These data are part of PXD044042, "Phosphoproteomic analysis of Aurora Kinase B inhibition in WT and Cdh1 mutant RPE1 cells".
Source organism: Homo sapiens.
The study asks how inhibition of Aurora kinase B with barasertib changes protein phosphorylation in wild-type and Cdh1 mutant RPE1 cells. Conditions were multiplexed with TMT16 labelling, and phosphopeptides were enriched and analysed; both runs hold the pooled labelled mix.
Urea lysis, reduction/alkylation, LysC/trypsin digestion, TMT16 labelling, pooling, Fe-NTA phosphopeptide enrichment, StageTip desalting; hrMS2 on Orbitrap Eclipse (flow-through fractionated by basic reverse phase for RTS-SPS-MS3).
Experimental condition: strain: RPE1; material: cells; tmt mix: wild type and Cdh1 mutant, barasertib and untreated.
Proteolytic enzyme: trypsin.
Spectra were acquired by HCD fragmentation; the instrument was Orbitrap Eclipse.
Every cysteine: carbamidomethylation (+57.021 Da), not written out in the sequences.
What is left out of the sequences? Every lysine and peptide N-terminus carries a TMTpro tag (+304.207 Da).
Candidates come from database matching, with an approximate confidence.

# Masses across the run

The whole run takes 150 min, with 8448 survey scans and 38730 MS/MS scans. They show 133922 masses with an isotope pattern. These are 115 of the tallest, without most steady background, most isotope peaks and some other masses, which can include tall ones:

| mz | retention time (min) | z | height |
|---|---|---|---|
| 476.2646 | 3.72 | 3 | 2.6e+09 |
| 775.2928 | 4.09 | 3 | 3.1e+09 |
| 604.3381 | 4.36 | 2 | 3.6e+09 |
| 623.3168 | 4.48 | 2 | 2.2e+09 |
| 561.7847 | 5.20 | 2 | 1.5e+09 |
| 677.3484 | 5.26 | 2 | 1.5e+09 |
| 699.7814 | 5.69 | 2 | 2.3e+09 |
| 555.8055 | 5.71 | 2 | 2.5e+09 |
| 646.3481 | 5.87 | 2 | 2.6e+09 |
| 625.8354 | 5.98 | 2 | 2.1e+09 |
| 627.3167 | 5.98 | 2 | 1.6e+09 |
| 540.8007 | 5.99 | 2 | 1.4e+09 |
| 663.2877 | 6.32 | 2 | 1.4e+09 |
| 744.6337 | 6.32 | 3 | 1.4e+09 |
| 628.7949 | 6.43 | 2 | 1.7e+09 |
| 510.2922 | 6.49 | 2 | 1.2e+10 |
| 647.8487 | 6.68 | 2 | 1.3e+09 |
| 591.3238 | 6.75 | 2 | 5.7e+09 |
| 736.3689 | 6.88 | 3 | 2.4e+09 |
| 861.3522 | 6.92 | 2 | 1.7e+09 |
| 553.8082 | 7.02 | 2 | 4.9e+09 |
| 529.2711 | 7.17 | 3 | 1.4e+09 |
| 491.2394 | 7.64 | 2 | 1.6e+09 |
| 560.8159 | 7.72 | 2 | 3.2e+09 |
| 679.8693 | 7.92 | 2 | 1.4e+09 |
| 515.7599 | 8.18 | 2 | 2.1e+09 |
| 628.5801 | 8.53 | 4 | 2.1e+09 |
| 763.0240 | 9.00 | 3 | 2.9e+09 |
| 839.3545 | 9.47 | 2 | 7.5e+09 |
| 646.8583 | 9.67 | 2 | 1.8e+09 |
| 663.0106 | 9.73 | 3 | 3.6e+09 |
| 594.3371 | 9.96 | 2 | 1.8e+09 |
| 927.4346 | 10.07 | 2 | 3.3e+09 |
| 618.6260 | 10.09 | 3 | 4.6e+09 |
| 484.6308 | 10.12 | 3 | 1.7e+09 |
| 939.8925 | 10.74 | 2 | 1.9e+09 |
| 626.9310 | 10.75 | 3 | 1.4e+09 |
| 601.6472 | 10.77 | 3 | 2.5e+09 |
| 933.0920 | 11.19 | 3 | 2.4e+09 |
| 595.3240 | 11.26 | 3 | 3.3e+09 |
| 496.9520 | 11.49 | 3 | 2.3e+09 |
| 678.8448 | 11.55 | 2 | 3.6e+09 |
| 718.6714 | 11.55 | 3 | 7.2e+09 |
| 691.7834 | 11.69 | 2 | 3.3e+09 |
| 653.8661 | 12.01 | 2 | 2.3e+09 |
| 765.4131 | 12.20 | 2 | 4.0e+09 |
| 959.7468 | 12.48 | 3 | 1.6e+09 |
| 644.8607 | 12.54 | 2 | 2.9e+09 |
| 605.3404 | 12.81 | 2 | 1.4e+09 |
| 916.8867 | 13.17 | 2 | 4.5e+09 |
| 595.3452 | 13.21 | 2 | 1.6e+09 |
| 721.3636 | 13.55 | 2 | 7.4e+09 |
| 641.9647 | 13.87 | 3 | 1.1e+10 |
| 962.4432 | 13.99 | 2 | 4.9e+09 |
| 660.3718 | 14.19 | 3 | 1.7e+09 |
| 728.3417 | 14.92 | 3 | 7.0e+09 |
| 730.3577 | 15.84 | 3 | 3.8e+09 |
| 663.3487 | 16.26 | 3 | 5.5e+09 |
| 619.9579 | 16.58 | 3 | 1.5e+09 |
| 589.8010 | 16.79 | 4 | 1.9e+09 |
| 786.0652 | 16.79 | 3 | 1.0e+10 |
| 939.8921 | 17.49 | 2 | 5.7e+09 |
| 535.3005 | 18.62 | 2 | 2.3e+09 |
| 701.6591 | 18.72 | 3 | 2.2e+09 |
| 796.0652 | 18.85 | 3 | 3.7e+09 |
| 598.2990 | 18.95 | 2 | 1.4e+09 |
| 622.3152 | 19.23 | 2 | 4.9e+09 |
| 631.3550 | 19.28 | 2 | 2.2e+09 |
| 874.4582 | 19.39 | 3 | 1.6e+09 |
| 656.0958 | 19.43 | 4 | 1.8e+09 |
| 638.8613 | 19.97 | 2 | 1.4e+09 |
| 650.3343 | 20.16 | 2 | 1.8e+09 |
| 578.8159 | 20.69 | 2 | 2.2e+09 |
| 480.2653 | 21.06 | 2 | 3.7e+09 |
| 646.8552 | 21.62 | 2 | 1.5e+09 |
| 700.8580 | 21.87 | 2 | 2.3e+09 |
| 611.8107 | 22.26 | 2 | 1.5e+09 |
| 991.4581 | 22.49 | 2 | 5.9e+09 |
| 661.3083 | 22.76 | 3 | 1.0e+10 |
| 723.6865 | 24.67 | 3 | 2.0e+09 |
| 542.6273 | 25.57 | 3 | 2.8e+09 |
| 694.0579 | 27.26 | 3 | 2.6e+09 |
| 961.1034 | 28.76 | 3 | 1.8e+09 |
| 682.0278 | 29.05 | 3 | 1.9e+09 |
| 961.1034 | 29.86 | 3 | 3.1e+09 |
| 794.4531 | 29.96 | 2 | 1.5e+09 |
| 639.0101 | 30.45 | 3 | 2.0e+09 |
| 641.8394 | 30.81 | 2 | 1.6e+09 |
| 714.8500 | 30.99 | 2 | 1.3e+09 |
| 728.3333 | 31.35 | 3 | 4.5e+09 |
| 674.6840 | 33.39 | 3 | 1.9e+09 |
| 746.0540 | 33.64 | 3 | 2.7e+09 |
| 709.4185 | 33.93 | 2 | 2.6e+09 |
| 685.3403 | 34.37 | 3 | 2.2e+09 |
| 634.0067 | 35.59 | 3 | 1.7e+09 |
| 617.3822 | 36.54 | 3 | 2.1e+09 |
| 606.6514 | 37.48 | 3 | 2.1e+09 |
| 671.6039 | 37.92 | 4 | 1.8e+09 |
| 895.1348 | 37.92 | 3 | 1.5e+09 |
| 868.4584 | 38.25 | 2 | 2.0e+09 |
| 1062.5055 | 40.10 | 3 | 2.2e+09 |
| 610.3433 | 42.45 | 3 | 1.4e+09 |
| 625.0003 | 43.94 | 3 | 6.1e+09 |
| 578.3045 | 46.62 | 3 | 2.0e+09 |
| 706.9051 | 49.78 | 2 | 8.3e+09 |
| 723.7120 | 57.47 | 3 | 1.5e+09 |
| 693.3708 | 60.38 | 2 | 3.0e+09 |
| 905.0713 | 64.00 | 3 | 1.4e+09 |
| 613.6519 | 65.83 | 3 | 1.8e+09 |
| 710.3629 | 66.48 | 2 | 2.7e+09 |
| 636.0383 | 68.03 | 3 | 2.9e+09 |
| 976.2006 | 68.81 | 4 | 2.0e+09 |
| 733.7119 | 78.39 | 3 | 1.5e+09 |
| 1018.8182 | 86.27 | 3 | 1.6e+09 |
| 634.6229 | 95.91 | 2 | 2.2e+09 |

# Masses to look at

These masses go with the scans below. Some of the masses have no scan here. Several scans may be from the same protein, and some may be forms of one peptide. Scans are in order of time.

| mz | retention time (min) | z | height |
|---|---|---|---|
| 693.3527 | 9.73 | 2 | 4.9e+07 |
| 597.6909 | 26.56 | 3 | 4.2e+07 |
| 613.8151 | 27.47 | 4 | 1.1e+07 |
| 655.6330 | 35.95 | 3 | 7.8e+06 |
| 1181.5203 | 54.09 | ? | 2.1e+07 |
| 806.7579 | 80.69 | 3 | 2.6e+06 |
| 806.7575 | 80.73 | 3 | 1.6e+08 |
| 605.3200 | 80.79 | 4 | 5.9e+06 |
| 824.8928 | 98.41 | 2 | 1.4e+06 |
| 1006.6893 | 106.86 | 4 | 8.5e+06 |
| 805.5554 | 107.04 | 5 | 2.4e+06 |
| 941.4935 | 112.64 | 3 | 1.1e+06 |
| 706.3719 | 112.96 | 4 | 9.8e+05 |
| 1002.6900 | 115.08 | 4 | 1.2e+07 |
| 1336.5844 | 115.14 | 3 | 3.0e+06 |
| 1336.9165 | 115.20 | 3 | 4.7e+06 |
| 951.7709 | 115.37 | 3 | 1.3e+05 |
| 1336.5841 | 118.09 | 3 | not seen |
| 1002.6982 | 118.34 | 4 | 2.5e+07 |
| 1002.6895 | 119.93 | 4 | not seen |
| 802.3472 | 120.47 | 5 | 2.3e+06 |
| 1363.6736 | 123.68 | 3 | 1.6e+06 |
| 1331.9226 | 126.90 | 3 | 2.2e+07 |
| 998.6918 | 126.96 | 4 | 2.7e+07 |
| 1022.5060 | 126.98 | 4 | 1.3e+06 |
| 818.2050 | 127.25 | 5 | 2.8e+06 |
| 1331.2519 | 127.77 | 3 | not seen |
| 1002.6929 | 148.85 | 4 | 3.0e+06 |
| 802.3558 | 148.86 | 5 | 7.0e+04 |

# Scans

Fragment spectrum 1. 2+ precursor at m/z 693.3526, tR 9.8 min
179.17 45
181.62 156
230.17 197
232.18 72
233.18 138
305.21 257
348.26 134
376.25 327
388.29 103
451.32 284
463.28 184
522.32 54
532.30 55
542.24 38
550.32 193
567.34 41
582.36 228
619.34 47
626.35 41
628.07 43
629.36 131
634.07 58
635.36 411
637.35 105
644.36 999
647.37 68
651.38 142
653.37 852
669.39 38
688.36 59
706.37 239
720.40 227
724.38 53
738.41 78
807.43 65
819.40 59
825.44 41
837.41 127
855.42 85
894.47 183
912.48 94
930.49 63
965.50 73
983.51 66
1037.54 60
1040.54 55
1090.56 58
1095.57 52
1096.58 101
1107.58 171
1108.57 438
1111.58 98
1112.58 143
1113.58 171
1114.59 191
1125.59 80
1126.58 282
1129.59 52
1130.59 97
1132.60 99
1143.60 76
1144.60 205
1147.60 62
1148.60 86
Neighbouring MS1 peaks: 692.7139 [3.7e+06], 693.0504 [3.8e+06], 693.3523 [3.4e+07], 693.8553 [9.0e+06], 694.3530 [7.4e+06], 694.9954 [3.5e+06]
Putative peptide: ASSSS(ph)MK [probable]
Fragment annotation:
305.21: tag ion
348.26: a1
376.25: b1
451.32: y1
463.28: b2
522.32: a3
532.30: b3-H2O
550.32: b3
582.36: y2
619.34: b4-H2O
637.35: b4
644.36: prec-H3PO4++
651.38: y3-H3PO4
706.37: b5-H3PO4
738.41: y4-H3PO4
825.44: y5-H3PO4
837.41: b6-H3PO4
912.48: y6-H3PO4

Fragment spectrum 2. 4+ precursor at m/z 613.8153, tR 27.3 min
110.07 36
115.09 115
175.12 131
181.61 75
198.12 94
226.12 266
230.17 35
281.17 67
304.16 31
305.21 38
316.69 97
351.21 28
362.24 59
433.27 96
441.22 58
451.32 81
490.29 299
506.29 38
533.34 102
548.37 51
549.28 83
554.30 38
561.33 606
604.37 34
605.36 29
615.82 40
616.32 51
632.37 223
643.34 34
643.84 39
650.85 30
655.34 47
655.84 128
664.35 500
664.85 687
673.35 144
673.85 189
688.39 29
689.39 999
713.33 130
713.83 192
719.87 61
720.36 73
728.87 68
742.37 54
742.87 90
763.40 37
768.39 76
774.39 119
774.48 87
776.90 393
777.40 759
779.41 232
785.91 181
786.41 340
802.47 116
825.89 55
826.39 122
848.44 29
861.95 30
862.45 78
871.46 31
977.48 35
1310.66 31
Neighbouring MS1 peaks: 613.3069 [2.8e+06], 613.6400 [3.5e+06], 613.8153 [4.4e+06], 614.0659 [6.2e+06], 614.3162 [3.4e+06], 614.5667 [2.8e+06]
Putative peptide: GAGAAGLPQPPRES(ph)PQLHER [confident]
Fragment annotation:
110.07: imm. H
175.12: y1
198.12: internal PQ-CO
226.12: internal PQ
304.16: y2
305.21: tag ion
351.21: internal PPR
362.24: b1
433.27: b2
441.22: y3
490.29: b3
533.34: a4
554.30: y4
561.33: b4
604.37: a5
615.82: y10-H3PO4++
616.32: y10-H3PO4++ isotope
632.37: b5
664.35: y5-H2O
689.39: b6
713.33: y11++
713.83: y11++ isotope
774.48: a7
776.90: y13-H3PO4++
779.41: y6
802.47: b7
825.89: y13++
848.44: y7-H3PO4
861.95: y15-H3PO4++
977.48: y8-H3PO4

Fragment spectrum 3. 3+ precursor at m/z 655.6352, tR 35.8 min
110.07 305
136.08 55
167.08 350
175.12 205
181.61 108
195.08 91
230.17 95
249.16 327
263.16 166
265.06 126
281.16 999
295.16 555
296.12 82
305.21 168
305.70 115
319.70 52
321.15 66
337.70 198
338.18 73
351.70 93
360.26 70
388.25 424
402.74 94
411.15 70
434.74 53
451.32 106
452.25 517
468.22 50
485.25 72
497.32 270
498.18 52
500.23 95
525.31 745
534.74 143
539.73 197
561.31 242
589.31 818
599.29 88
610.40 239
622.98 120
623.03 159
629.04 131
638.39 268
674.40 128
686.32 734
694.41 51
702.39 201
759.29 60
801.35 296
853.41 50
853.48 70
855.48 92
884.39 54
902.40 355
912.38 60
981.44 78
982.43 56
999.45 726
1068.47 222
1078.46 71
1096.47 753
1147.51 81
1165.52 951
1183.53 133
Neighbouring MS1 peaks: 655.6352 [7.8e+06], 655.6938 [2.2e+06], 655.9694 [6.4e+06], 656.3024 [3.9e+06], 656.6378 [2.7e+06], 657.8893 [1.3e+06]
Putative peptide: M(ox)HLPS(ph)PTDSNFYR [confident]
Fragment annotation:
110.07: imm. H
136.08: imm. Y
175.12: y1
265.06: internal PS(ph)
295.16: b2++
305.21: tag ion
321.15: y2-NH3
338.18: y2
351.70: b3++
434.74: b5-H3PO4++
452.25: b1
468.22: y3-NH3
485.25: y3
500.23: y8++
525.31: b2-CH4SO
534.74: y9-H3PO4++
561.31: a2
589.31: b2
599.29: y4
638.39: b3-CH4SO
674.40: a3
686.32: y5
702.39: b3
801.35: y6
884.39: y7-H2O
902.40: y7
981.44: y8-H2O
982.43: y8-NH3
999.45: y8
1068.47: y9-H3PO4
1165.52: y10-H3PO4

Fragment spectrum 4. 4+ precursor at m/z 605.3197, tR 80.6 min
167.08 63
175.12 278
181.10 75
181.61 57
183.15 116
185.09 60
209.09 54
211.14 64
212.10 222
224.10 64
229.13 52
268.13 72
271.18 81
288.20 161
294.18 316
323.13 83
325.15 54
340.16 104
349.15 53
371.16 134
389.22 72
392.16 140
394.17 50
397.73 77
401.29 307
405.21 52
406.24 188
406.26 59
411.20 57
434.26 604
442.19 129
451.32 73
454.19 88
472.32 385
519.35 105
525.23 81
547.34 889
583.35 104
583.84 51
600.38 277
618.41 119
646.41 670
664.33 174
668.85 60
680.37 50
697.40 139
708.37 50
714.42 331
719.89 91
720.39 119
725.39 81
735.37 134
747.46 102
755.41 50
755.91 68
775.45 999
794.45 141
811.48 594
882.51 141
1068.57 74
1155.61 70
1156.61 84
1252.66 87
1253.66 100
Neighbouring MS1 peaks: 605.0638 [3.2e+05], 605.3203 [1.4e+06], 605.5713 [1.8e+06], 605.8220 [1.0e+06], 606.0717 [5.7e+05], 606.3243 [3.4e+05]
Putative peptide: ELVEPLT(ph)PSGEAPNQALLR [probable] or ELVEPLTPS(ph)GEAPNQALLR [unlikely]
Fragment annotation, assuming the first:
167.08: internal PS-H2O
175.12: y1
183.15: internal PL-CO
185.09: internal PS
211.14: internal PL
212.10: internal PN
271.18: y2-NH3
288.20: y2
340.16: internal PNQ
371.16: internal PSGE
392.16: internal PLT(ph)
397.73: y7-NH3++
401.29: y3
406.24: y7++
406.26: a1
411.20: internal APNQ
434.26: b1
442.19: internal PSGEA
472.32: y4
519.35: a2
547.34: b2
583.35: y5-NH3
600.38: y5
618.41: a3
646.41: b3
697.40: y6-NH3
714.42: y6
747.46: a4
775.45: b4
794.45: y7-NH3
811.48: y7
882.51: y8
1068.57: y10
1155.61: y11
1156.61: y11 isotope
1252.66: y12
1253.66: y12 isotope

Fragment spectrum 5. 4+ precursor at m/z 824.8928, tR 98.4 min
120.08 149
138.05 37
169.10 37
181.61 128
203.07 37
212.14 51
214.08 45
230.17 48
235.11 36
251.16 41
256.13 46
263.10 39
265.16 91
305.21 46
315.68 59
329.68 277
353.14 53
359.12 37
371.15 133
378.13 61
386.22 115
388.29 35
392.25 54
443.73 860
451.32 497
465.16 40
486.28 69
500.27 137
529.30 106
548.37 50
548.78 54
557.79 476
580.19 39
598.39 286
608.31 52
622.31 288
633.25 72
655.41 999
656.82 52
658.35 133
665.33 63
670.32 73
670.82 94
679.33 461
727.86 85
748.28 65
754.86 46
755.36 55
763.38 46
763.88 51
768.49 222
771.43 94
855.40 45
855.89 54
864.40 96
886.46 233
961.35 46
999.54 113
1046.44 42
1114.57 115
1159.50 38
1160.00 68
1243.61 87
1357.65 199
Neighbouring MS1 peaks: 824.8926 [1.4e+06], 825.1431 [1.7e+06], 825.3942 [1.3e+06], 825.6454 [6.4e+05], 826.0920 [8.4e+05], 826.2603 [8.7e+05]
Putative peptide: SHELDIDENPASDFDDS(ph)GSLLGFK [possible] or SHELDIDENPAS(ph)DFDDSGSLLGFK [unlikely] or SHELDIDENPASDFDDSGS(ph)LLGFK [unlikely]
Fragment annotation, assuming the first:
120.08: imm. F
169.10: internal PA
203.07: internal SD
235.11: internal DF-CO
256.13: internal PAS
263.10: internal DF
265.16: b2++
305.21: tag ion
329.68: b3++
359.12: internal DEN
371.15: internal PASD
378.13: internal DFD
386.22: b4++
392.25: b1
443.73: b5++
451.32: y1
465.16: internal SDFD
500.27: b6++
529.30: b2
548.78: b7-H2O++
557.79: b7++
598.39: y2
622.31: b8++
633.25: internal PASDFD
655.41: y3
658.35: b3
670.32: b9-H2O++
670.82: b9-NH3++
679.33: b9++
727.86: b10++
754.86: b11-NH3++
755.36: b11-NH3++ isotope
763.38: b11++
763.88: b11++ isotope
768.49: y4
771.43: b4
855.40: b13-H2O++
855.89: b13-NH3++
864.40: b13++
886.46: b5
999.54: b6
1114.57: b7
1159.50: b19-H3PO4++
1160.00: b19-H3PO4++ isotope
1243.61: b8
1357.65: b9

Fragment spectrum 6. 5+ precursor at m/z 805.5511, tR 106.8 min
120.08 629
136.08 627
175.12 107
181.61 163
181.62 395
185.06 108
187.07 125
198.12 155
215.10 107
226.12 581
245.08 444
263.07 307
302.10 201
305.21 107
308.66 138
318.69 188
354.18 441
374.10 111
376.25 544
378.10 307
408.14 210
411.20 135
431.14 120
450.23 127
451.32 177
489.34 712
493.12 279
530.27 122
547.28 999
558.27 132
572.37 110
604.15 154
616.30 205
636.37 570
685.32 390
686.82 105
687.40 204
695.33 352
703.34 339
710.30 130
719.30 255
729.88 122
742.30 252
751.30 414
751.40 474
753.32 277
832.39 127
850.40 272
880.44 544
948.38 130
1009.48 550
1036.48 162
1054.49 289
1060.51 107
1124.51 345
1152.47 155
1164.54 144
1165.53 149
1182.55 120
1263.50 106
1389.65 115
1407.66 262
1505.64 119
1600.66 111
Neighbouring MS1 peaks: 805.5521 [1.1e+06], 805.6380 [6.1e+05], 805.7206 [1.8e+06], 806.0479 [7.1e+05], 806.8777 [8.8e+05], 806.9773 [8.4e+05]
Putative peptide: ALM(ox)DEEDM(ox)DDVVDADEYLIPQQGFFSS(ph)PSTSR [confident]
Fragment annotation:
120.08: imm. F
136.08: imm. Y
175.12: y1
187.07: internal DA
198.12: internal PQ-CO
215.10: internal DV
226.12: internal PQ
245.08: internal DE
263.07: internal M(ox)D
302.10: internal DAD
305.21: tag ion
308.66: y6-H3PO4++
354.18: internal PQQ
376.25: b1
378.10: internal DM(ox)D
408.14: internal DEY
411.20: internal PQQG
431.14: internal DADE
450.23: y4
489.34: b2
493.12: internal DM(ox)DD
547.28: y5
558.27: internal PQQGF
572.37: b3-CH4SO
616.30: y6-H3PO4
636.37: b3
687.40: b4-CH4SO
703.34: y7-H3PO4
751.40: b4
753.32: y13++
850.40: y8-H3PO4
880.44: b5
948.38: y8
1009.48: b6
1054.49: y10-H3PO4
1060.51: b7-CH4SO
1124.51: b7
1152.47: y10
1182.55: y11-H3PO4
1263.50: y11-NH3
1407.66: y13-H3PO4
1505.64: y13
1600.66: b11

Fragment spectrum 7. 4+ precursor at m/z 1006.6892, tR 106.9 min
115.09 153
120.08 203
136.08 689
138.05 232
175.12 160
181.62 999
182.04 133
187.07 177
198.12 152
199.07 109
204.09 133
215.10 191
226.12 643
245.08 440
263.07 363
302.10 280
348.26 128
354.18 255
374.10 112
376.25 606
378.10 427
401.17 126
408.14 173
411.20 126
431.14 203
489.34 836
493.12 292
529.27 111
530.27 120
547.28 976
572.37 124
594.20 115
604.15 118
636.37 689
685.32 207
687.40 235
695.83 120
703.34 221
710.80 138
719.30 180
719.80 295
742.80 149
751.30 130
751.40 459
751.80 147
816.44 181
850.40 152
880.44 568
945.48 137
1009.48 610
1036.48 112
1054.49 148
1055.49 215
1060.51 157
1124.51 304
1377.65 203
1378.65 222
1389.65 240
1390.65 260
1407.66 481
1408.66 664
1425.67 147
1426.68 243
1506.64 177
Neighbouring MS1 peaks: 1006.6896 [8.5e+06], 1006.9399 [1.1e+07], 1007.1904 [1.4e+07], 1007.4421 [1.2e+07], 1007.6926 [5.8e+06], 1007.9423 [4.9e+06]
Same neutral mass as scan 6, in a different charge state and at about the same time. Shared peaks include that scan's b2, b3, b4, b5, b6, b7, y1 and y5.
Putative peptide: ALM(ox)DEEDM(ox)DDVVDADEYLIPQQGFFSS(ph)PSTSR [likely] or ALM(ox)DEEDM(ox)DDVVDADEYLIPQQGFFS(ph)SPSTSR [unlikely]
Fragment annotation, assuming the first:
120.08: imm. F
136.08: imm. Y
175.12: y1
187.07: internal DA
198.12: internal PQ-CO
215.10: internal DV
226.12: internal PQ
245.08: internal DE
263.07: internal M(ox)D
302.10: internal DAD
348.26: a1
354.18: internal PQQ
376.25: b1
378.10: internal DM(ox)D
401.17: internal VDAD
408.14: internal DEY
411.20: internal PQQG
431.14: internal DADE
489.34: b2
493.12: internal DM(ox)DD
529.27: y5-H2O
547.28: y5
572.37: b3-CH4SO
636.37: b3
687.40: b4-CH4SO
703.34: y7-H3PO4
751.40: b4
816.44: b5-CH4SO
850.40: y8-H3PO4
880.44: b5
945.48: b6-CH4SO
1009.48: b6
1054.49: y10-H3PO4
1060.51: b7-CH4SO
1124.51: b7
1407.66: y13-H3PO4
1408.66: y13-H3PO4 isotope

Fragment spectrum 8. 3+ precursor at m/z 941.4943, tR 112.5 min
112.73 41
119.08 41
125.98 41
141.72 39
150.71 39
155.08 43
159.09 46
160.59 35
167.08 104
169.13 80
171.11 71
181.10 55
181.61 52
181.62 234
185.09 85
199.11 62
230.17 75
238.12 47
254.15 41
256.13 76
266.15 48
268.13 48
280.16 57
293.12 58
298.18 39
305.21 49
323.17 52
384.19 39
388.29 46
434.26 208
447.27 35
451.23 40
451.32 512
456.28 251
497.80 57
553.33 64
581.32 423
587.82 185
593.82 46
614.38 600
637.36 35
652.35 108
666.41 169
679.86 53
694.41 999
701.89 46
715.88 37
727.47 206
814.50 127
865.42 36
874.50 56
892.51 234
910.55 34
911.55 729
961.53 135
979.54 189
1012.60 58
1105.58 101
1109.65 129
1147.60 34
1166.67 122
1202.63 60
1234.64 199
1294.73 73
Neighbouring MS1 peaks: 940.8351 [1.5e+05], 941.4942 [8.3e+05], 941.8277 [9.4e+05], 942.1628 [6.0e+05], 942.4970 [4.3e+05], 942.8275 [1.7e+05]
Putative peptide: EFLPTSWS(ph)PVGAGPTPSLYK [confident]
Fragment annotation:
155.08: internal GP
159.09: imm. W
167.08: internal PS-H2O
171.11: internal PT-CO
181.10: internal PT-H2O
185.09: internal PS
199.11: internal PT
238.12: internal GPT-H2O
254.15: internal PVG
256.13: internal GPT
280.16: internal PSL-H2O
298.18: internal PSL
305.21: tag ion
434.26: b1
447.27: y5-H2O++
451.32: y1
456.28: y5++
497.80: y6-H2O++
553.33: a2
581.32: b2
614.38: y2
666.41: a3
694.41: b3
727.47: y3
814.50: y4
874.50: b5-H2O
892.51: b5
911.55: y5
961.53: b6-H2O
979.54: b6
1012.60: y6
1109.65: y7
1147.60: b7-H2O
1166.67: y8
1234.64: b8-H3PO4
1294.73: y10

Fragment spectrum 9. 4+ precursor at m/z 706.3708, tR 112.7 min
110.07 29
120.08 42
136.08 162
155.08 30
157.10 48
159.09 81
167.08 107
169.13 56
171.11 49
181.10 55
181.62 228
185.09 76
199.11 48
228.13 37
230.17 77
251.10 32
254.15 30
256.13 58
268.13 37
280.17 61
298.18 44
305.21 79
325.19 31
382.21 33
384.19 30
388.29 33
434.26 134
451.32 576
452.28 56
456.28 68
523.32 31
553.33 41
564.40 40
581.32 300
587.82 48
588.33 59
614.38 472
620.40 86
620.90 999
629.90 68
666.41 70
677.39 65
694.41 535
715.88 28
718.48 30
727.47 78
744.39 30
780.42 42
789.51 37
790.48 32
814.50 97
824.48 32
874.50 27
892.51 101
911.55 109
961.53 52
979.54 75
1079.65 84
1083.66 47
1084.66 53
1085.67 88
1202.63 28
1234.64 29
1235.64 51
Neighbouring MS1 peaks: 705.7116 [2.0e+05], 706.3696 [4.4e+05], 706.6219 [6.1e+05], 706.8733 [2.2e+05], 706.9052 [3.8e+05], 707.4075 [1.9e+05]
Same neutral mass as scan 8, in a different charge state and at about the same time. Recurring here: that scan's b5, b6, y1, y2, y3, y4, y5 and y5++.
Putative peptide: EFLPTSWS(ph)PVGAGPTPSLYK [probable]
Fragment annotation:
120.08: imm. F
136.08: imm. Y
155.08: internal GP
157.10: internal VG
159.09: imm. W
167.08: internal PS-H2O
171.11: internal PT-CO
181.10: internal PT-H2O
185.09: internal PS
199.11: internal PT
228.13: internal VGA
254.15: internal PVG
256.13: internal GPT
280.17: internal PSL-H2O
298.18: internal PSL
305.21: tag ion
325.19: internal PVGA
382.21: internal PVGAG
434.26: b1
451.32: y1
456.28: y5++
553.33: a2
581.32: b2
614.38: y2
666.41: a3
694.41: b3
727.47: y3
814.50: y4
874.50: b5-H2O
892.51: b5
911.55: y5
961.53: b6-H2O
979.54: b6
1234.64: b8-H3PO4

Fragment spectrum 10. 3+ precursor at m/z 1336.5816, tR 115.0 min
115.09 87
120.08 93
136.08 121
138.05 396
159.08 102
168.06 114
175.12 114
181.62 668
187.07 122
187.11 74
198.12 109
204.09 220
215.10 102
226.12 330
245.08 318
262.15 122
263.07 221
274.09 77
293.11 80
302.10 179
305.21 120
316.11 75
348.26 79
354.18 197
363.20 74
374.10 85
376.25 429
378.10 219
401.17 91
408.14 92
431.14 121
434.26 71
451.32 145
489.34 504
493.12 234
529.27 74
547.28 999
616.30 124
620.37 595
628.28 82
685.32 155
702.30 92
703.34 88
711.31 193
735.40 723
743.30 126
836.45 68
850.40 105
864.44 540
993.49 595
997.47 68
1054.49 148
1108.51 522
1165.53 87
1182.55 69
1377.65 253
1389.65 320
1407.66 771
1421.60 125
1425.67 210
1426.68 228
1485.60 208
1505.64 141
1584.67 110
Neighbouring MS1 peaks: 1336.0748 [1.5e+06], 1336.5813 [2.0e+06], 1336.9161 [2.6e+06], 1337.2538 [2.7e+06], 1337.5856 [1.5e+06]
Compared with scan 6, this peptide measures about 16.00 Da lighter. Shared peaks include scan 6's b1, b2, y1, y5 and y13. Moved by the same mass: scan 6's b3 to 620.37, b4 to 735.40, b5 to 864.44, b6 to 993.49, b7 to 1108.51.
Putative peptide: ALMDEEDM(ox)DDVVDADEYLIPQQGFFSS(ph)PSTSR [probable]
Fragment annotation:
120.08: imm. F
136.08: imm. Y
159.08: internal DA-CO
175.12: y1
187.07: internal DA
187.11: internal DV-CO
198.12: internal PQ-CO
215.10: internal DV
226.12: internal PQ
245.08: internal DE
262.15: y2
263.07: internal DM(ox)
293.11: internal EY
302.10: internal DAD
305.21: tag ion
316.11: internal ADE
348.26: a1
354.18: internal PQQ
363.20: y3
376.25: b1
378.10: internal DM(ox)D
401.17: internal VDAD
408.14: internal DEY
431.14: internal DADE
489.34: b2
493.12: internal DM(ox)DD
529.27: y5-H2O
547.28: y5
616.30: y6-H3PO4
620.37: b3
703.34: y7-H3PO4
735.40: b4
836.45: a5
850.40: y8-H3PO4
864.44: b5
993.49: b6
997.47: y9-H3PO4
1054.49: y10-H3PO4
1108.51: b7
1182.55: y11-H3PO4
1407.66: y13-H3PO4
1421.60: b10-CH4SO
1485.60: b10
1505.64: y13
1584.67: b11

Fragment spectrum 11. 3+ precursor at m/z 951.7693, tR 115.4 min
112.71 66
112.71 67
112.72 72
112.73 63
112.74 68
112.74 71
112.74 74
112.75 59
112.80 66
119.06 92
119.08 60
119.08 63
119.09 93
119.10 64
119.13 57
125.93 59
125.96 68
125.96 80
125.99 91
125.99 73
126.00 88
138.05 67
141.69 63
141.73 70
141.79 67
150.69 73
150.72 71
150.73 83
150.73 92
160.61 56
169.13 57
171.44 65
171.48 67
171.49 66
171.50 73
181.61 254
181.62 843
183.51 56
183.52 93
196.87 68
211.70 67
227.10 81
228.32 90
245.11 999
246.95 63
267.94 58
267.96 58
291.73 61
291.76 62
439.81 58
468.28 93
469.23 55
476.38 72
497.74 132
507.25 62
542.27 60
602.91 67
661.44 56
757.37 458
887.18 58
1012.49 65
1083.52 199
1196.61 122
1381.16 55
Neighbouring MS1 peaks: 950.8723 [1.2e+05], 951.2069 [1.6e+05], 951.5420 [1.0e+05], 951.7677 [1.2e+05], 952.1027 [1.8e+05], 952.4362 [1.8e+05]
Putative peptide: YSSDPTGALTEDS(ph)IDDTFLPVPE [possible] or YSSDPTGALTEDSIDDT(ph)FLPVPE [unlikely] or YSSDPTGALT(ph)EDSIDDTFLPVPE [unlikely]
Fragment annotation, assuming the first:
227.10: y2-H2O
245.11: y2
468.28: b1
757.37: b4
1012.49: b7
1083.52: b8
1196.61: b9

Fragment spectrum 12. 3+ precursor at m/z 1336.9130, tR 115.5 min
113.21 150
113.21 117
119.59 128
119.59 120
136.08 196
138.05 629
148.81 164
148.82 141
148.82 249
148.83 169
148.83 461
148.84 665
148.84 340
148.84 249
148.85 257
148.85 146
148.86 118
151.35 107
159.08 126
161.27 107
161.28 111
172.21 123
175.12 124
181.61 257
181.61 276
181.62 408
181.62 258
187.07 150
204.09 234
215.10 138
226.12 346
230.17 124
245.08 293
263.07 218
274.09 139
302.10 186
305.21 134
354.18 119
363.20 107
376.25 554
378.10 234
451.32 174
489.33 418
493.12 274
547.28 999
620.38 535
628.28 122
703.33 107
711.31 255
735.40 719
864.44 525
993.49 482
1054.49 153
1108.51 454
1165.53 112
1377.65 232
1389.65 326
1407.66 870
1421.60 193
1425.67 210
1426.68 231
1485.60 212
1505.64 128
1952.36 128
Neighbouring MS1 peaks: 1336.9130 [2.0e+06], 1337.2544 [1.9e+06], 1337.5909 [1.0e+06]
Putative peptide: ALMDEEDM(ox)DDVVDADEYLIPQQGFFSS(ph)PSTSR as its M+1 isotope [likely] or ALMDEEDM(ox)DDVVDADEYLIPQQGFFS(ph)SPSTSR as its M+1 isotope [unlikely]
Fragment annotation, assuming the first:
136.08: imm. Y
175.12: y1
302.10: internal DAD
305.21: tag ion
354.18: internal PQQ
363.20: y3
376.25: b1
378.10: internal DM(ox)D
489.33: b2
493.12: internal DM(ox)DD
547.28: y5
620.38: b3
703.33: y7-H3PO4
735.40: b4
864.44: b5
993.49: b6
1054.49: y10-H3PO4
1108.51: b7
1407.66: y13-H3PO4
1421.60: b10-CH4SO
1485.60: b10
1505.64: y13

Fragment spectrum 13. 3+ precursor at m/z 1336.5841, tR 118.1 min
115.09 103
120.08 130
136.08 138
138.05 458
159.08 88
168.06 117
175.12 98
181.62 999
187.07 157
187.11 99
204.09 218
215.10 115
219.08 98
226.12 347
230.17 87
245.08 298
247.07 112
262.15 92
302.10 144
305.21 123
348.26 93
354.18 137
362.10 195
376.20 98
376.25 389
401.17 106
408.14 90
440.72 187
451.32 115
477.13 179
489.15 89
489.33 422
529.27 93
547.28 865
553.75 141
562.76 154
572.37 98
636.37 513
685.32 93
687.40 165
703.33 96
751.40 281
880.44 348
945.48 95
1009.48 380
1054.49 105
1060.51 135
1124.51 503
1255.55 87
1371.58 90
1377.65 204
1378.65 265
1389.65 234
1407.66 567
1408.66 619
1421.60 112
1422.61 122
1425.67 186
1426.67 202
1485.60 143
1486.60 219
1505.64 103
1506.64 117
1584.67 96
The same precursor as scan 10, but 3 min later. A modification may sit on another residue here, which would move the fragments between the two sites. The peaks in common include that scan's b1, b2, b10, b11, y1, y2, y5 and y13.
Putative peptide: ALM(ox)DEEDMDDVVDADEYLIPQQGFFSS(ph)PSTSR [likely] or ALM(ox)DEEDMDDVVDADEYLIPQQGFFS(ph)SPSTSR [unlikely]
Fragment annotation, assuming the first:
120.08: imm. F
136.08: imm. Y
159.08: internal DA-CO
175.12: y1
187.07: internal DA
187.11: internal DV-CO
215.10: internal DV
219.08: internal DM-CO
226.12: internal PQ
245.08: internal DE
247.07: internal DM
262.15: y2
302.10: internal DAD
305.21: tag ion
348.26: a1
354.18: internal PQQ
362.10: internal DMD
376.25: b1
401.17: internal VDAD
408.14: internal DEY
477.13: internal DMDD
489.15: internal DEED
489.33: b2
529.27: y5-H2O
547.28: y5
572.37: b3-CH4SO
636.37: b3
687.40: b4-CH4SO
703.33: y7-H3PO4
751.40: b4
880.44: b5
945.48: b6-CH4SO
1009.48: b6
1054.49: y10-H3PO4
1060.51: b7-CH4SO
1124.51: b7
1255.55: b8
1407.66: y13-H3PO4
1408.66: y13-H3PO4 isotope
1421.60: b10-CH4SO
1422.61: b10-CH4SO isotope
1485.60: b10
1486.60: b10 isotope
1505.64: y13
1506.64: y13 isotope
1584.67: b11

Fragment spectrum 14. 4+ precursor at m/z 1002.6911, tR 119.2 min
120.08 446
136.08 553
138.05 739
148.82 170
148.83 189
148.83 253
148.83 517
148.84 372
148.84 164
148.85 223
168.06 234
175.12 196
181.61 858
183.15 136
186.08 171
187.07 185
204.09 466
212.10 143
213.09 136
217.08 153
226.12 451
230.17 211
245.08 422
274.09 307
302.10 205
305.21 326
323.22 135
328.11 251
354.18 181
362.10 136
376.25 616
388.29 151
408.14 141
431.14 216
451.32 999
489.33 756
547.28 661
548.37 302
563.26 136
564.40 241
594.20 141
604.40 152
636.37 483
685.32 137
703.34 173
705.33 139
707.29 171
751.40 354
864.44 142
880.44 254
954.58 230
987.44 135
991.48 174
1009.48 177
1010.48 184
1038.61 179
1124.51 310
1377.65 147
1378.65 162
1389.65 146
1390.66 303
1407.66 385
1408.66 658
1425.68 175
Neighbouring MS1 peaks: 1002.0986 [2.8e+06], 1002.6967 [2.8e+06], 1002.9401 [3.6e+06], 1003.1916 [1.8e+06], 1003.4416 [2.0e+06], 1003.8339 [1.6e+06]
The same neutral mass as scan 10, at another charge, but 4 min later. A modification may sit on another residue here, which would move the fragments between the two sites. Shared peaks include scan 10's b1, b2, y1 and y5.
Putative peptide: ALM(ox)DEEDMDDVVDADEYLIPQQGFFSS(ph)PSTSR [likely] or ALM(ox)DEEDMDDVVDADEYLIPQQGFFS(ph)SPSTSR [unlikely]
Fragment annotation, assuming the first:
120.08: imm. F
136.08: imm. Y
175.12: y1
302.10: internal DAD
305.21: tag ion
354.18: internal PQQ
362.10: internal DMD
376.25: b1
408.14: internal DEY
431.14: internal DADE
489.33: b2
547.28: y5
636.37: b3
703.34: y7-H3PO4
705.33: internal PQQGFF
751.40: b4
880.44: b5
991.48: b6-H2O
1009.48: b6
1010.48: b6 isotope
1124.51: b7
1407.66: y13-H3PO4
1408.66: y13-H3PO4 isotope

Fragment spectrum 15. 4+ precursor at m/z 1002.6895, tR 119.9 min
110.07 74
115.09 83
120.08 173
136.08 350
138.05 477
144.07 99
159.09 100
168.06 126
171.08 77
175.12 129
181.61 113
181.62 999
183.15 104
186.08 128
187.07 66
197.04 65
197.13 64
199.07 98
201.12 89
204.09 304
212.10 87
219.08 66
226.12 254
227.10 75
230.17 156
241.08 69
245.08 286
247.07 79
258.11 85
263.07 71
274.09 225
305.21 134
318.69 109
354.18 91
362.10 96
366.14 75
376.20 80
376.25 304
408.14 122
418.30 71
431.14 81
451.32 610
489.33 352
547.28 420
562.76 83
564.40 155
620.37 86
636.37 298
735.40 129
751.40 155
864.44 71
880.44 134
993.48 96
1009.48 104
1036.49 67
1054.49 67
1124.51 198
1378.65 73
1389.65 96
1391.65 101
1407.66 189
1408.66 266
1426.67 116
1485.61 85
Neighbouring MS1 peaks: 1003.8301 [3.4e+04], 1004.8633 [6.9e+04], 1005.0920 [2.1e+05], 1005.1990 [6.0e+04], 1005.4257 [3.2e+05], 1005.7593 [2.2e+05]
Same neutral mass as scan 10, in a different charge state, but 5 min later. A modification may sit on another residue here, which would move the fragments between the two sites. Shared peaks include that scan's b1, b2, b10, y1 and y5.
Putative peptide: ALM(ox)DEEDMDDVVDADEYLIPQQGFFSS(ph)PSTSR [likely] or ALM(ox)DEEDMDDVVDADEYLIPQQGFFS(ph)SPSTSR [unlikely]
Fragment annotation, assuming the first:
120.08: imm. F
136.08: imm. Y
175.12: y1
305.21: tag ion
354.18: internal PQQ
362.10: internal DMD
376.25: b1
408.14: internal DEY
431.14: internal DADE
489.33: b2
547.28: y5
636.37: b3
751.40: b4
880.44: b5
1009.48: b6
1054.49: y10-H3PO4
1124.51: b7
1407.66: y13-H3PO4
1408.66: y13-H3PO4 isotope
1485.61: b10

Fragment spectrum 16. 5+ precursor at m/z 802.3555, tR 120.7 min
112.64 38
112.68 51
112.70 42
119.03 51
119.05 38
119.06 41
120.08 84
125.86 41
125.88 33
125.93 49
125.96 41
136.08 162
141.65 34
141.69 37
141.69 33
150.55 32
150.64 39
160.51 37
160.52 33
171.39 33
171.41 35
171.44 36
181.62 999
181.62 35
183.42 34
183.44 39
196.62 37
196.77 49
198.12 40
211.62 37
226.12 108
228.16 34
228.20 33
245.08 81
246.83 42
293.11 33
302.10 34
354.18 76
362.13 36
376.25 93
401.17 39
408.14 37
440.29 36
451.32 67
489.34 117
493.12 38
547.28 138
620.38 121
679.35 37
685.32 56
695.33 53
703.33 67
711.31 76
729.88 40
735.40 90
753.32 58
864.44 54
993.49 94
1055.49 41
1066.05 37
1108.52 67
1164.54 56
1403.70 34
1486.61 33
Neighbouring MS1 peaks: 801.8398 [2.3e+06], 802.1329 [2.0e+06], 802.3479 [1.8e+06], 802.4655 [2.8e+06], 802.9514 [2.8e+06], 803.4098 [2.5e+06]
The same neutral mass as scan 10, at another charge, but 6 min later. Shared peaks include that scan's b1, b2, b3, b4, b5, b6, b7 and y5.
Putative peptide: ALMDEEDM(ox)DDVVDADEYLIPQQGFFSS(ph)PSTSR [likely] or ALMDEEDM(ox)DDVVDADEYLIPQQGFFS(ph)SPSTSR [unlikely]
Fragment annotation, assuming the first:
120.08: imm. F
136.08: imm. Y
302.10: internal DAD
354.18: internal PQQ
376.25: b1
401.17: internal VDAD
408.14: internal DEY
489.34: b2
493.12: internal DM(ox)DD
547.28: y5
620.38: b3
703.33: y7-H3PO4
735.40: b4
753.32: y13++
864.44: b5
993.49: b6
1108.52: b7

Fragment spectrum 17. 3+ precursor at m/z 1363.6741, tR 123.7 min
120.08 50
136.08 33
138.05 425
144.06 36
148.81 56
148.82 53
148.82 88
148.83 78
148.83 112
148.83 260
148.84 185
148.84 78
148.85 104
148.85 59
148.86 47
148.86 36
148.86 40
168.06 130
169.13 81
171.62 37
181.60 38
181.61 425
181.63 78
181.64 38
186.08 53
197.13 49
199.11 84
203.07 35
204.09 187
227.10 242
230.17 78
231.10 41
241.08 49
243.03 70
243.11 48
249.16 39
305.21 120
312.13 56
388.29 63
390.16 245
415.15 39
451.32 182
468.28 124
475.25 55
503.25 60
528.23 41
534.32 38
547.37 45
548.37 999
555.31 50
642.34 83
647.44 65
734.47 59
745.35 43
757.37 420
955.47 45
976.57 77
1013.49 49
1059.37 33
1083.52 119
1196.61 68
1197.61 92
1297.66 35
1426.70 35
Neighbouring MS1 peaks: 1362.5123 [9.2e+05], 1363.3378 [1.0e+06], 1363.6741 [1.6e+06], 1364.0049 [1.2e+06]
Putative peptide: YSSDPTGALTEDSIDDTFLPVPEY(ph)INQSVPK as its M+2 isotope [possible] or YSSDPTGALTEDS(ph)IDDTFLPVPEYINQSVPK as its M+2 isotope [unlikely] or YSSDPTGALTEDSIDDT(ph)FLPVPEYINQSVPK as its M+2 isotope [unlikely]
Fragment annotation, assuming the first:
120.08: imm. F
136.08: imm. Y
305.21: tag ion
451.32: y1
468.28: b1
548.37: y2
555.31: b2
642.34: b3
647.44: y3
734.47: y4
757.37: b4
955.47: b6
976.57: y6
1083.52: b8
1196.61: b9
1197.61: b9 isotope
1297.66: b10
1426.70: b11

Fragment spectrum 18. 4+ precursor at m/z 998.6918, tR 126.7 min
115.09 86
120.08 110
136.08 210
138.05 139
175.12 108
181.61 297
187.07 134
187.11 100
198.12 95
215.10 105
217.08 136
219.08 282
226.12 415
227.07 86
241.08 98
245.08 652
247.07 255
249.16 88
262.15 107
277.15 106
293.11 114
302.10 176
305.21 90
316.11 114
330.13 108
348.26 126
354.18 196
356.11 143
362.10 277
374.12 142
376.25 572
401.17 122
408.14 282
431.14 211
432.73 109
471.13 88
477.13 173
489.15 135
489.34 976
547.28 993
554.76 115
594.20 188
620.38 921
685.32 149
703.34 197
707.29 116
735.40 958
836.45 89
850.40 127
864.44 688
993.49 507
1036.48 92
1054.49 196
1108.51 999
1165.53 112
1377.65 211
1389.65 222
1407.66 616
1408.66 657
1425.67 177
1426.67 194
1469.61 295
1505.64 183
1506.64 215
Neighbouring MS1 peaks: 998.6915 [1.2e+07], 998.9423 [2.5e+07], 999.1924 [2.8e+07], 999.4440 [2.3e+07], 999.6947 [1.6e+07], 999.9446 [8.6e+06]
Against scan 10, this peptide measures about 15.98 Da lighter. Recurring here: that scan's b4, b5, b6, b7, y1, y2, y5 and y13. Shifted by that mass: scan 10's b10 to 1469.61.
Putative peptide: ALMDEEDMDDVVDADEYLIPQQGFFSS(ph)PSTSR [likely] or ALMDEEDMDDVVDADEYLIPQQGFFS(ph)SPSTSR [unlikely]
Fragment annotation, assuming the first:
120.08: imm. F
136.08: imm. Y
175.12: y1
187.07: internal DA
187.11: internal DV-CO
198.12: internal PQ-CO
215.10: internal DV
217.08: internal DE-CO
219.08: internal MD-CO
226.12: internal PQ
227.07: internal DE-H2O
245.08: internal DE
247.07: internal MD
249.16: internal YL-CO
262.15: y2
277.15: internal YL
293.11: internal EY
302.10: internal DAD
305.21: tag ion
316.11: internal ADE
330.13: internal DDV
348.26: a1
354.18: internal PQQ
356.11: internal DEE-H2O
362.10: internal DMD
374.12: internal DEE
376.25: b1
401.17: internal VDAD
408.14: internal DEY
431.14: internal DADE
477.13: internal DMDD
489.15: internal DEED
489.34: b2
547.28: y5
620.38: b3
703.34: y7-H3PO4
735.40: b4
836.45: a5
850.40: y8-H3PO4
864.44: b5
993.49: b6
1054.49: y10-H3PO4
1108.51: b7
1407.66: y13-H3PO4
1408.66: y13-H3PO4 isotope
1469.61: b10
1505.64: y13
1506.64: y13 isotope

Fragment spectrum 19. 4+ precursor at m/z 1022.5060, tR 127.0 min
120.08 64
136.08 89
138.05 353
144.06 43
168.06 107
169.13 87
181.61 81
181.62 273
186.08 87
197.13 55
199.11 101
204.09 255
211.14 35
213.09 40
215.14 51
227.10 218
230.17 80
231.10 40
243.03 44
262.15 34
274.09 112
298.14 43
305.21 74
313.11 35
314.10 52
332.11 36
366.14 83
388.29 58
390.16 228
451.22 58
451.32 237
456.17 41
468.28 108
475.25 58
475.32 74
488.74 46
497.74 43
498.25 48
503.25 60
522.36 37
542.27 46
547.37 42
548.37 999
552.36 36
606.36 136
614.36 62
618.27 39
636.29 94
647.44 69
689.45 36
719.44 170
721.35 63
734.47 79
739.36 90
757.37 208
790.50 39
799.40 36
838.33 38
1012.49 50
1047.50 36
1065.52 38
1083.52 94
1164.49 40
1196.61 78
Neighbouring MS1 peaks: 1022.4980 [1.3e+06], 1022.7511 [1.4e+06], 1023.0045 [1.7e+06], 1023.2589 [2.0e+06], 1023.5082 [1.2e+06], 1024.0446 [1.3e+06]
Putative peptide: YSSDPTGALTEDSIDDTFLPVPEY(ph)INQSVPK [unlikely] or YSSDPTGALTEDS(ph)IDDTFLPVPEYINQSVPK [unlikely] or YSSDPTGALT(ph)EDSIDDTFLPVPEYINQSVPK [unlikely] or YSSDPTGALTEDSIDDT(ph)FLPVPEYINQSVPK [unlikely]
Fragment annotation, assuming the first:
120.08: imm. F
136.08: imm. Y
305.21: tag ion
314.10: internal EDS-H2O
332.11: internal EDS
451.32: y1
468.28: b1
548.37: y2
647.44: y3
734.47: y4
739.36: b4-H2O
757.37: b4
1012.49: b7
1065.52: b8-H2O
1083.52: b8
1196.61: b9

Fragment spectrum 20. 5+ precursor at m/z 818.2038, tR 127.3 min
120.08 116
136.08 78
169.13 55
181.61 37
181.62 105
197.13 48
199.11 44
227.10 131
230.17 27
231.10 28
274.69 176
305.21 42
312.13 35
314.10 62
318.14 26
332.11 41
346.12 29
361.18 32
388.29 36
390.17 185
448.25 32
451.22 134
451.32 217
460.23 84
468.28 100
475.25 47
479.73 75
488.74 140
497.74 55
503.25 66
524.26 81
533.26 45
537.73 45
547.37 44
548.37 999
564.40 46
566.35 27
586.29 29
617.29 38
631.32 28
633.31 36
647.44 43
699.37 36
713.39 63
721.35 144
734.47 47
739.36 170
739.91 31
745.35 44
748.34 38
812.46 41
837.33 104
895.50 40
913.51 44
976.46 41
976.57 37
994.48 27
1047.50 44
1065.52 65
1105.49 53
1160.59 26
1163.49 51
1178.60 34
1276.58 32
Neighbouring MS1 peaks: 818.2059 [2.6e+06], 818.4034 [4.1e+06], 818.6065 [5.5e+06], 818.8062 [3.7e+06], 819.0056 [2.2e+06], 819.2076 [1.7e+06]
Putative peptide: YSS(ph)DPTGALTEDSIDDTFLPVPEYINQSVPK [possible] or YS(ph)SDPTGALTEDSIDDTFLPVPEYINQSVPK [unlikely]
Fragment annotation, assuming the first:
120.08: imm. F
136.08: imm. Y
169.13: internal PV-CO
197.13: internal PV
199.11: internal PT
227.10: internal PE
231.10: internal TE
274.69: y2++
305.21: tag ion
314.10: internal EDS-H2O
332.11: internal EDS
346.12: internal TED
390.17: internal PEY
451.32: y1
468.28: b1
503.25: internal PEYI
548.37: y2
586.29: internal PVPEY
617.29: internal PEYIN
647.44: y3
699.37: internal PVPEYI
734.47: y4
739.36: b4-H3PO4
739.91: y10++
745.35: internal PEYINQ
837.33: b4
976.57: y6
994.48: b7-H3PO4
1065.52: b8-H3PO4
1163.49: b8
1178.60: b9-H3PO4
1276.58: b9

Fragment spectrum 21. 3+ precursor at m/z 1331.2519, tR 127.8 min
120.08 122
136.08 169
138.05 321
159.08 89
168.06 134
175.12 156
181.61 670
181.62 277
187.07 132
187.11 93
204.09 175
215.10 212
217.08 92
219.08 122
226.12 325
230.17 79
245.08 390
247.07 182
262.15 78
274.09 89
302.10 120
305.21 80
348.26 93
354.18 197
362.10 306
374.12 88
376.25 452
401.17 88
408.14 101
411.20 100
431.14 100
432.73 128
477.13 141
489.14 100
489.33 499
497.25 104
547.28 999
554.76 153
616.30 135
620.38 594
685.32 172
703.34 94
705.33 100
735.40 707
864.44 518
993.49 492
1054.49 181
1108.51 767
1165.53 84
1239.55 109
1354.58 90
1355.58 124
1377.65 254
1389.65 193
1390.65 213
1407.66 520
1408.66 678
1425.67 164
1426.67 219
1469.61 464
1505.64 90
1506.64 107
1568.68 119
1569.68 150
Against scan 10, this peptide measures about 15.99 Da lighter. Recurring here: that scan's b4, b5, b6, b7, y1, y2, y5 and y13. Moved by the same mass: that scan's b10 to 1469.61, b11 to 1568.68.
Putative peptide: ALMDEEDMDDVVDADEYLIPQQGFFSS(ph)PSTSR [probable]
Fragment annotation:
120.08: imm. F
136.08: imm. Y
159.08: internal DA-CO
175.12: y1
187.07: internal DA
187.11: internal DV-CO
215.10: internal DV
217.08: internal DE-CO
219.08: internal MD-CO
226.12: internal PQ
245.08: internal DE
247.07: internal MD
262.15: y2
302.10: internal DAD
305.21: tag ion
348.26: a1
354.18: internal PQQ
362.10: internal DMD
374.12: internal DEE
376.25: b1
401.17: internal VDAD
408.14: internal DEY
411.20: internal PQQG
431.14: internal DADE
477.13: internal DMDD
489.14: internal DEED
489.33: b2
547.28: y5
616.30: y6-H3PO4
620.38: b3
703.34: y7-H3PO4
705.33: internal PQQGFF
735.40: b4
864.44: b5
993.49: b6
1054.49: y10-H3PO4
1108.51: b7
1239.55: b8
1354.58: b9
1355.58: b9 isotope
1407.66: y13-H3PO4
1408.66: y13-H3PO4 isotope
1469.61: b10
1505.64: y13
1506.64: y13 isotope
1568.68: b11
1569.68: b11 isotope

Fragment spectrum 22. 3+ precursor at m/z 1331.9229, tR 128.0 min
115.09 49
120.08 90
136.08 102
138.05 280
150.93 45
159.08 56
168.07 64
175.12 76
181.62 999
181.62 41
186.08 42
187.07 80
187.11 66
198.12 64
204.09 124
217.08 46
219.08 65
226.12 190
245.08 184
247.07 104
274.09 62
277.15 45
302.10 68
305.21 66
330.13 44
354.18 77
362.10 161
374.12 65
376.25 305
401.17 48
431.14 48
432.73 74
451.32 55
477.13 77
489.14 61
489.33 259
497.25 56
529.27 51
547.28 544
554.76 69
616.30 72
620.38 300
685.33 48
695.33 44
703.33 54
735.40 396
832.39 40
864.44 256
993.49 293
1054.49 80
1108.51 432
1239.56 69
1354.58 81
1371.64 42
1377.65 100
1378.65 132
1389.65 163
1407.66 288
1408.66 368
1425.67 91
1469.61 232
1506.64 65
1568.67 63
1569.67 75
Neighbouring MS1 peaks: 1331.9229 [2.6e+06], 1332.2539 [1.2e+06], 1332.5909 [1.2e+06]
Putative peptide: ALMDEEDMDDVVDADEYLIPQQGFFSS(ph)PSTSR as its M+2 isotope [probable]
Fragment annotation:
120.08: imm. F
136.08: imm. Y
159.08: internal DA-CO
175.12: y1
187.07: internal DA
198.12: internal PQ-CO
217.08: internal DE-CO
219.08: internal MD-CO
226.12: internal PQ
245.08: internal DE
247.07: internal MD
277.15: internal YL
302.10: internal DAD
305.21: tag ion
330.13: internal DDV
354.18: internal PQQ
362.10: internal DMD
374.12: internal DEE
376.25: b1
401.17: internal VDAD
431.14: internal DADE
477.13: internal DMDD
489.14: internal DEED
489.33: b2
529.27: y5-H2O
547.28: y5
616.30: y6-H3PO4
620.38: b3
703.33: y7-H3PO4
735.40: b4
864.44: b5
993.49: b6
1054.49: y10-H3PO4
1108.51: b7
1239.56: b8
1354.58: b9
1407.66: y13-H3PO4
1408.66: y13-H3PO4 isotope
1469.61: b10
1568.67: b11
1569.67: b11 isotope

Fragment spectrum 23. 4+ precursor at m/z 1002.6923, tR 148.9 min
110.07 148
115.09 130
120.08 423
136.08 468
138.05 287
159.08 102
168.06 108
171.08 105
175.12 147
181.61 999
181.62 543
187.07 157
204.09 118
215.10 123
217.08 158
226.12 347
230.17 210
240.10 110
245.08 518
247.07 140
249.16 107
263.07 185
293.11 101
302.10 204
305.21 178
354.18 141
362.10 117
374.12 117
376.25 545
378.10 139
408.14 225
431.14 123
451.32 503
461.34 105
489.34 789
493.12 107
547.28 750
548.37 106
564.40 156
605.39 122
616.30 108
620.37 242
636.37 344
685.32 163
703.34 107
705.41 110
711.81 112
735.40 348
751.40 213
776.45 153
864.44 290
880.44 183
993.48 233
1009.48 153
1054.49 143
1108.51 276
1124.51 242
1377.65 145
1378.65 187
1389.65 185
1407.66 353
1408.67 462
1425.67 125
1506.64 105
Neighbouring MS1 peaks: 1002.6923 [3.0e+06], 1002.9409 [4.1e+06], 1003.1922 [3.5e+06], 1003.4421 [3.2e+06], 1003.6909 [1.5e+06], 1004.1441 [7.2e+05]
The same neutral mass as scan 10, in a different charge state, but 34 min later. Recurring here: scan 10's b2, b3, b4, b5, b6, b7, y1 and y5.
Putative peptide: ALMDEEDM(ox)DDVVDADEYLIPQQGFFSS(ph)PSTSR [probable]
Fragment annotation:
120.08: imm. F
136.08: imm. Y
175.12: y1
302.10: internal DAD
305.21: tag ion
354.18: internal PQQ
374.12: internal DEE
376.25: b1
378.10: internal DM(ox)D
408.14: internal DEY
431.14: internal DADE
461.34: a2
489.34: b2
493.12: internal DM(ox)DD
547.28: y5
616.30: y6-H3PO4
620.37: b3
703.34: y7-H3PO4
735.40: b4
864.44: b5
993.48: b6
1054.49: y10-H3PO4
1108.51: b7
1407.66: y13-H3PO4
1408.67: y13-H3PO4 isotope

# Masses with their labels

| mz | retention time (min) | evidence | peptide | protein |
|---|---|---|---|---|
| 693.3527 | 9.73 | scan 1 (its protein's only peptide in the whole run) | ASSSS(ph)MK | SNX9 (rests on one peptide) |
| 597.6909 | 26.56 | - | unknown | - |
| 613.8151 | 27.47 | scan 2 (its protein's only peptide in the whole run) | GAGAAGLPQPPRES(ph)PQLHER | JPH2 (rests on one peptide) |
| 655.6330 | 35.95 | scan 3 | M(ox)HLPS(ph)PTDSNFYR | EGFR |
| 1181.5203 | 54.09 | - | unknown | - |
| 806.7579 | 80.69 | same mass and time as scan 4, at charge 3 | ELVEPLT(ph)PSGEAPNQALLR (site uncertain) | EGFR |
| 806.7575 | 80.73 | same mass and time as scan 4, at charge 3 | ELVEPLT(ph)PSGEAPNQALLR (site uncertain) | EGFR |
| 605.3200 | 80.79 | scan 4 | ELVEPLT(ph)PSGEAPNQALLR (site uncertain) | EGFR |
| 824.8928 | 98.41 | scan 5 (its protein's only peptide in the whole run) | SHELDIDENPASDFDDS(ph)GSLLGFK (site uncertain) | TGS1 (rests on one peptide) |
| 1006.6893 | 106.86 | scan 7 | ALM(ox)DEEDM(ox)DDVVDADEYLIPQQGFFSS(ph)PSTSR (site uncertain) | EGFR |
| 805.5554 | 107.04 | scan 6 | ALM(ox)DEEDM(ox)DDVVDADEYLIPQQGFFSS(ph)PSTSR | EGFR |
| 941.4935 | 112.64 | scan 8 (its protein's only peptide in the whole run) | EFLPTSWS(ph)PVGAGPTPSLYK | RPAP1 (rests on one peptide) |
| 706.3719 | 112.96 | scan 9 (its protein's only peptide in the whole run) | EFLPTSWS(ph)PVGAGPTPSLYK | RPAP1 (rests on one peptide) |
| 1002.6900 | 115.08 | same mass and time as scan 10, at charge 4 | ALMDEEDM(ox)DDVVDADEYLIPQQGFFSS(ph)PSTSR | EGFR |
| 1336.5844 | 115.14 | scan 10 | ALMDEEDM(ox)DDVVDADEYLIPQQGFFSS(ph)PSTSR | EGFR |
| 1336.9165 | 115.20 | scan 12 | ALMDEEDM(ox)DDVVDADEYLIPQQGFFSS(ph)PSTSR as its M+1 isotope (site uncertain) | EGFR |
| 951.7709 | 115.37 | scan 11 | YSSDPTGALTEDS(ph)IDDTFLPVPE (site uncertain) | EGFR |
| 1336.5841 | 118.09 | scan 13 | ALM(ox)DEEDMDDVVDADEYLIPQQGFFSS(ph)PSTSR (site uncertain) | EGFR |
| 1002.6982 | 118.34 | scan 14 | ALM(ox)DEEDMDDVVDADEYLIPQQGFFSS(ph)PSTSR (site uncertain) | EGFR |
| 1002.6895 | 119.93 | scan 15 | ALM(ox)DEEDMDDVVDADEYLIPQQGFFSS(ph)PSTSR (site uncertain) | EGFR |
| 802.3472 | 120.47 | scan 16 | ALMDEEDM(ox)DDVVDADEYLIPQQGFFSS(ph)PSTSR (site uncertain) | EGFR |
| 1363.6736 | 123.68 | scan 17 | YSSDPTGALTEDSIDDTFLPVPEY(ph)INQSVPK as its M+2 isotope (site uncertain) | EGFR |
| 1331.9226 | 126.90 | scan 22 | ALMDEEDMDDVVDADEYLIPQQGFFSS(ph)PSTSR as its M+2 isotope | EGFR |
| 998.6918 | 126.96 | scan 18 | ALMDEEDMDDVVDADEYLIPQQGFFSS(ph)PSTSR (site uncertain) | EGFR |
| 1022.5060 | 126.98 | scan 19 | YSSDPTGALTEDSIDDTFLPVPEY(ph)INQSVPK (site uncertain) | EGFR |
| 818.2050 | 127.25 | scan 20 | YSS(ph)DPTGALTEDSIDDTFLPVPEYINQSVPK (site uncertain) | EGFR |
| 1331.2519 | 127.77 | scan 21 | ALMDEEDMDDVVDADEYLIPQQGFFSS(ph)PSTSR | EGFR |
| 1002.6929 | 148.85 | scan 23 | ALMDEEDM(ox)DDVVDADEYLIPQQGFFSS(ph)PSTSR | EGFR |
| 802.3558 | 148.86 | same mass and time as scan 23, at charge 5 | ALMDEEDM(ox)DDVVDADEYLIPQQGFFSS(ph)PSTSR | EGFR |

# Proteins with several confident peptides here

- Scans 3, 4, 6, 7, 10, 11, 12, 13, 14, 15, 16, 17, 18, 19, 20, 21, 22 and 23: 5 peptides of Epidermal growth factor receptor (EGFR, P00533). These scans cover residues 687-705, 987-1031 and 1069-1099 of its 1210 residues.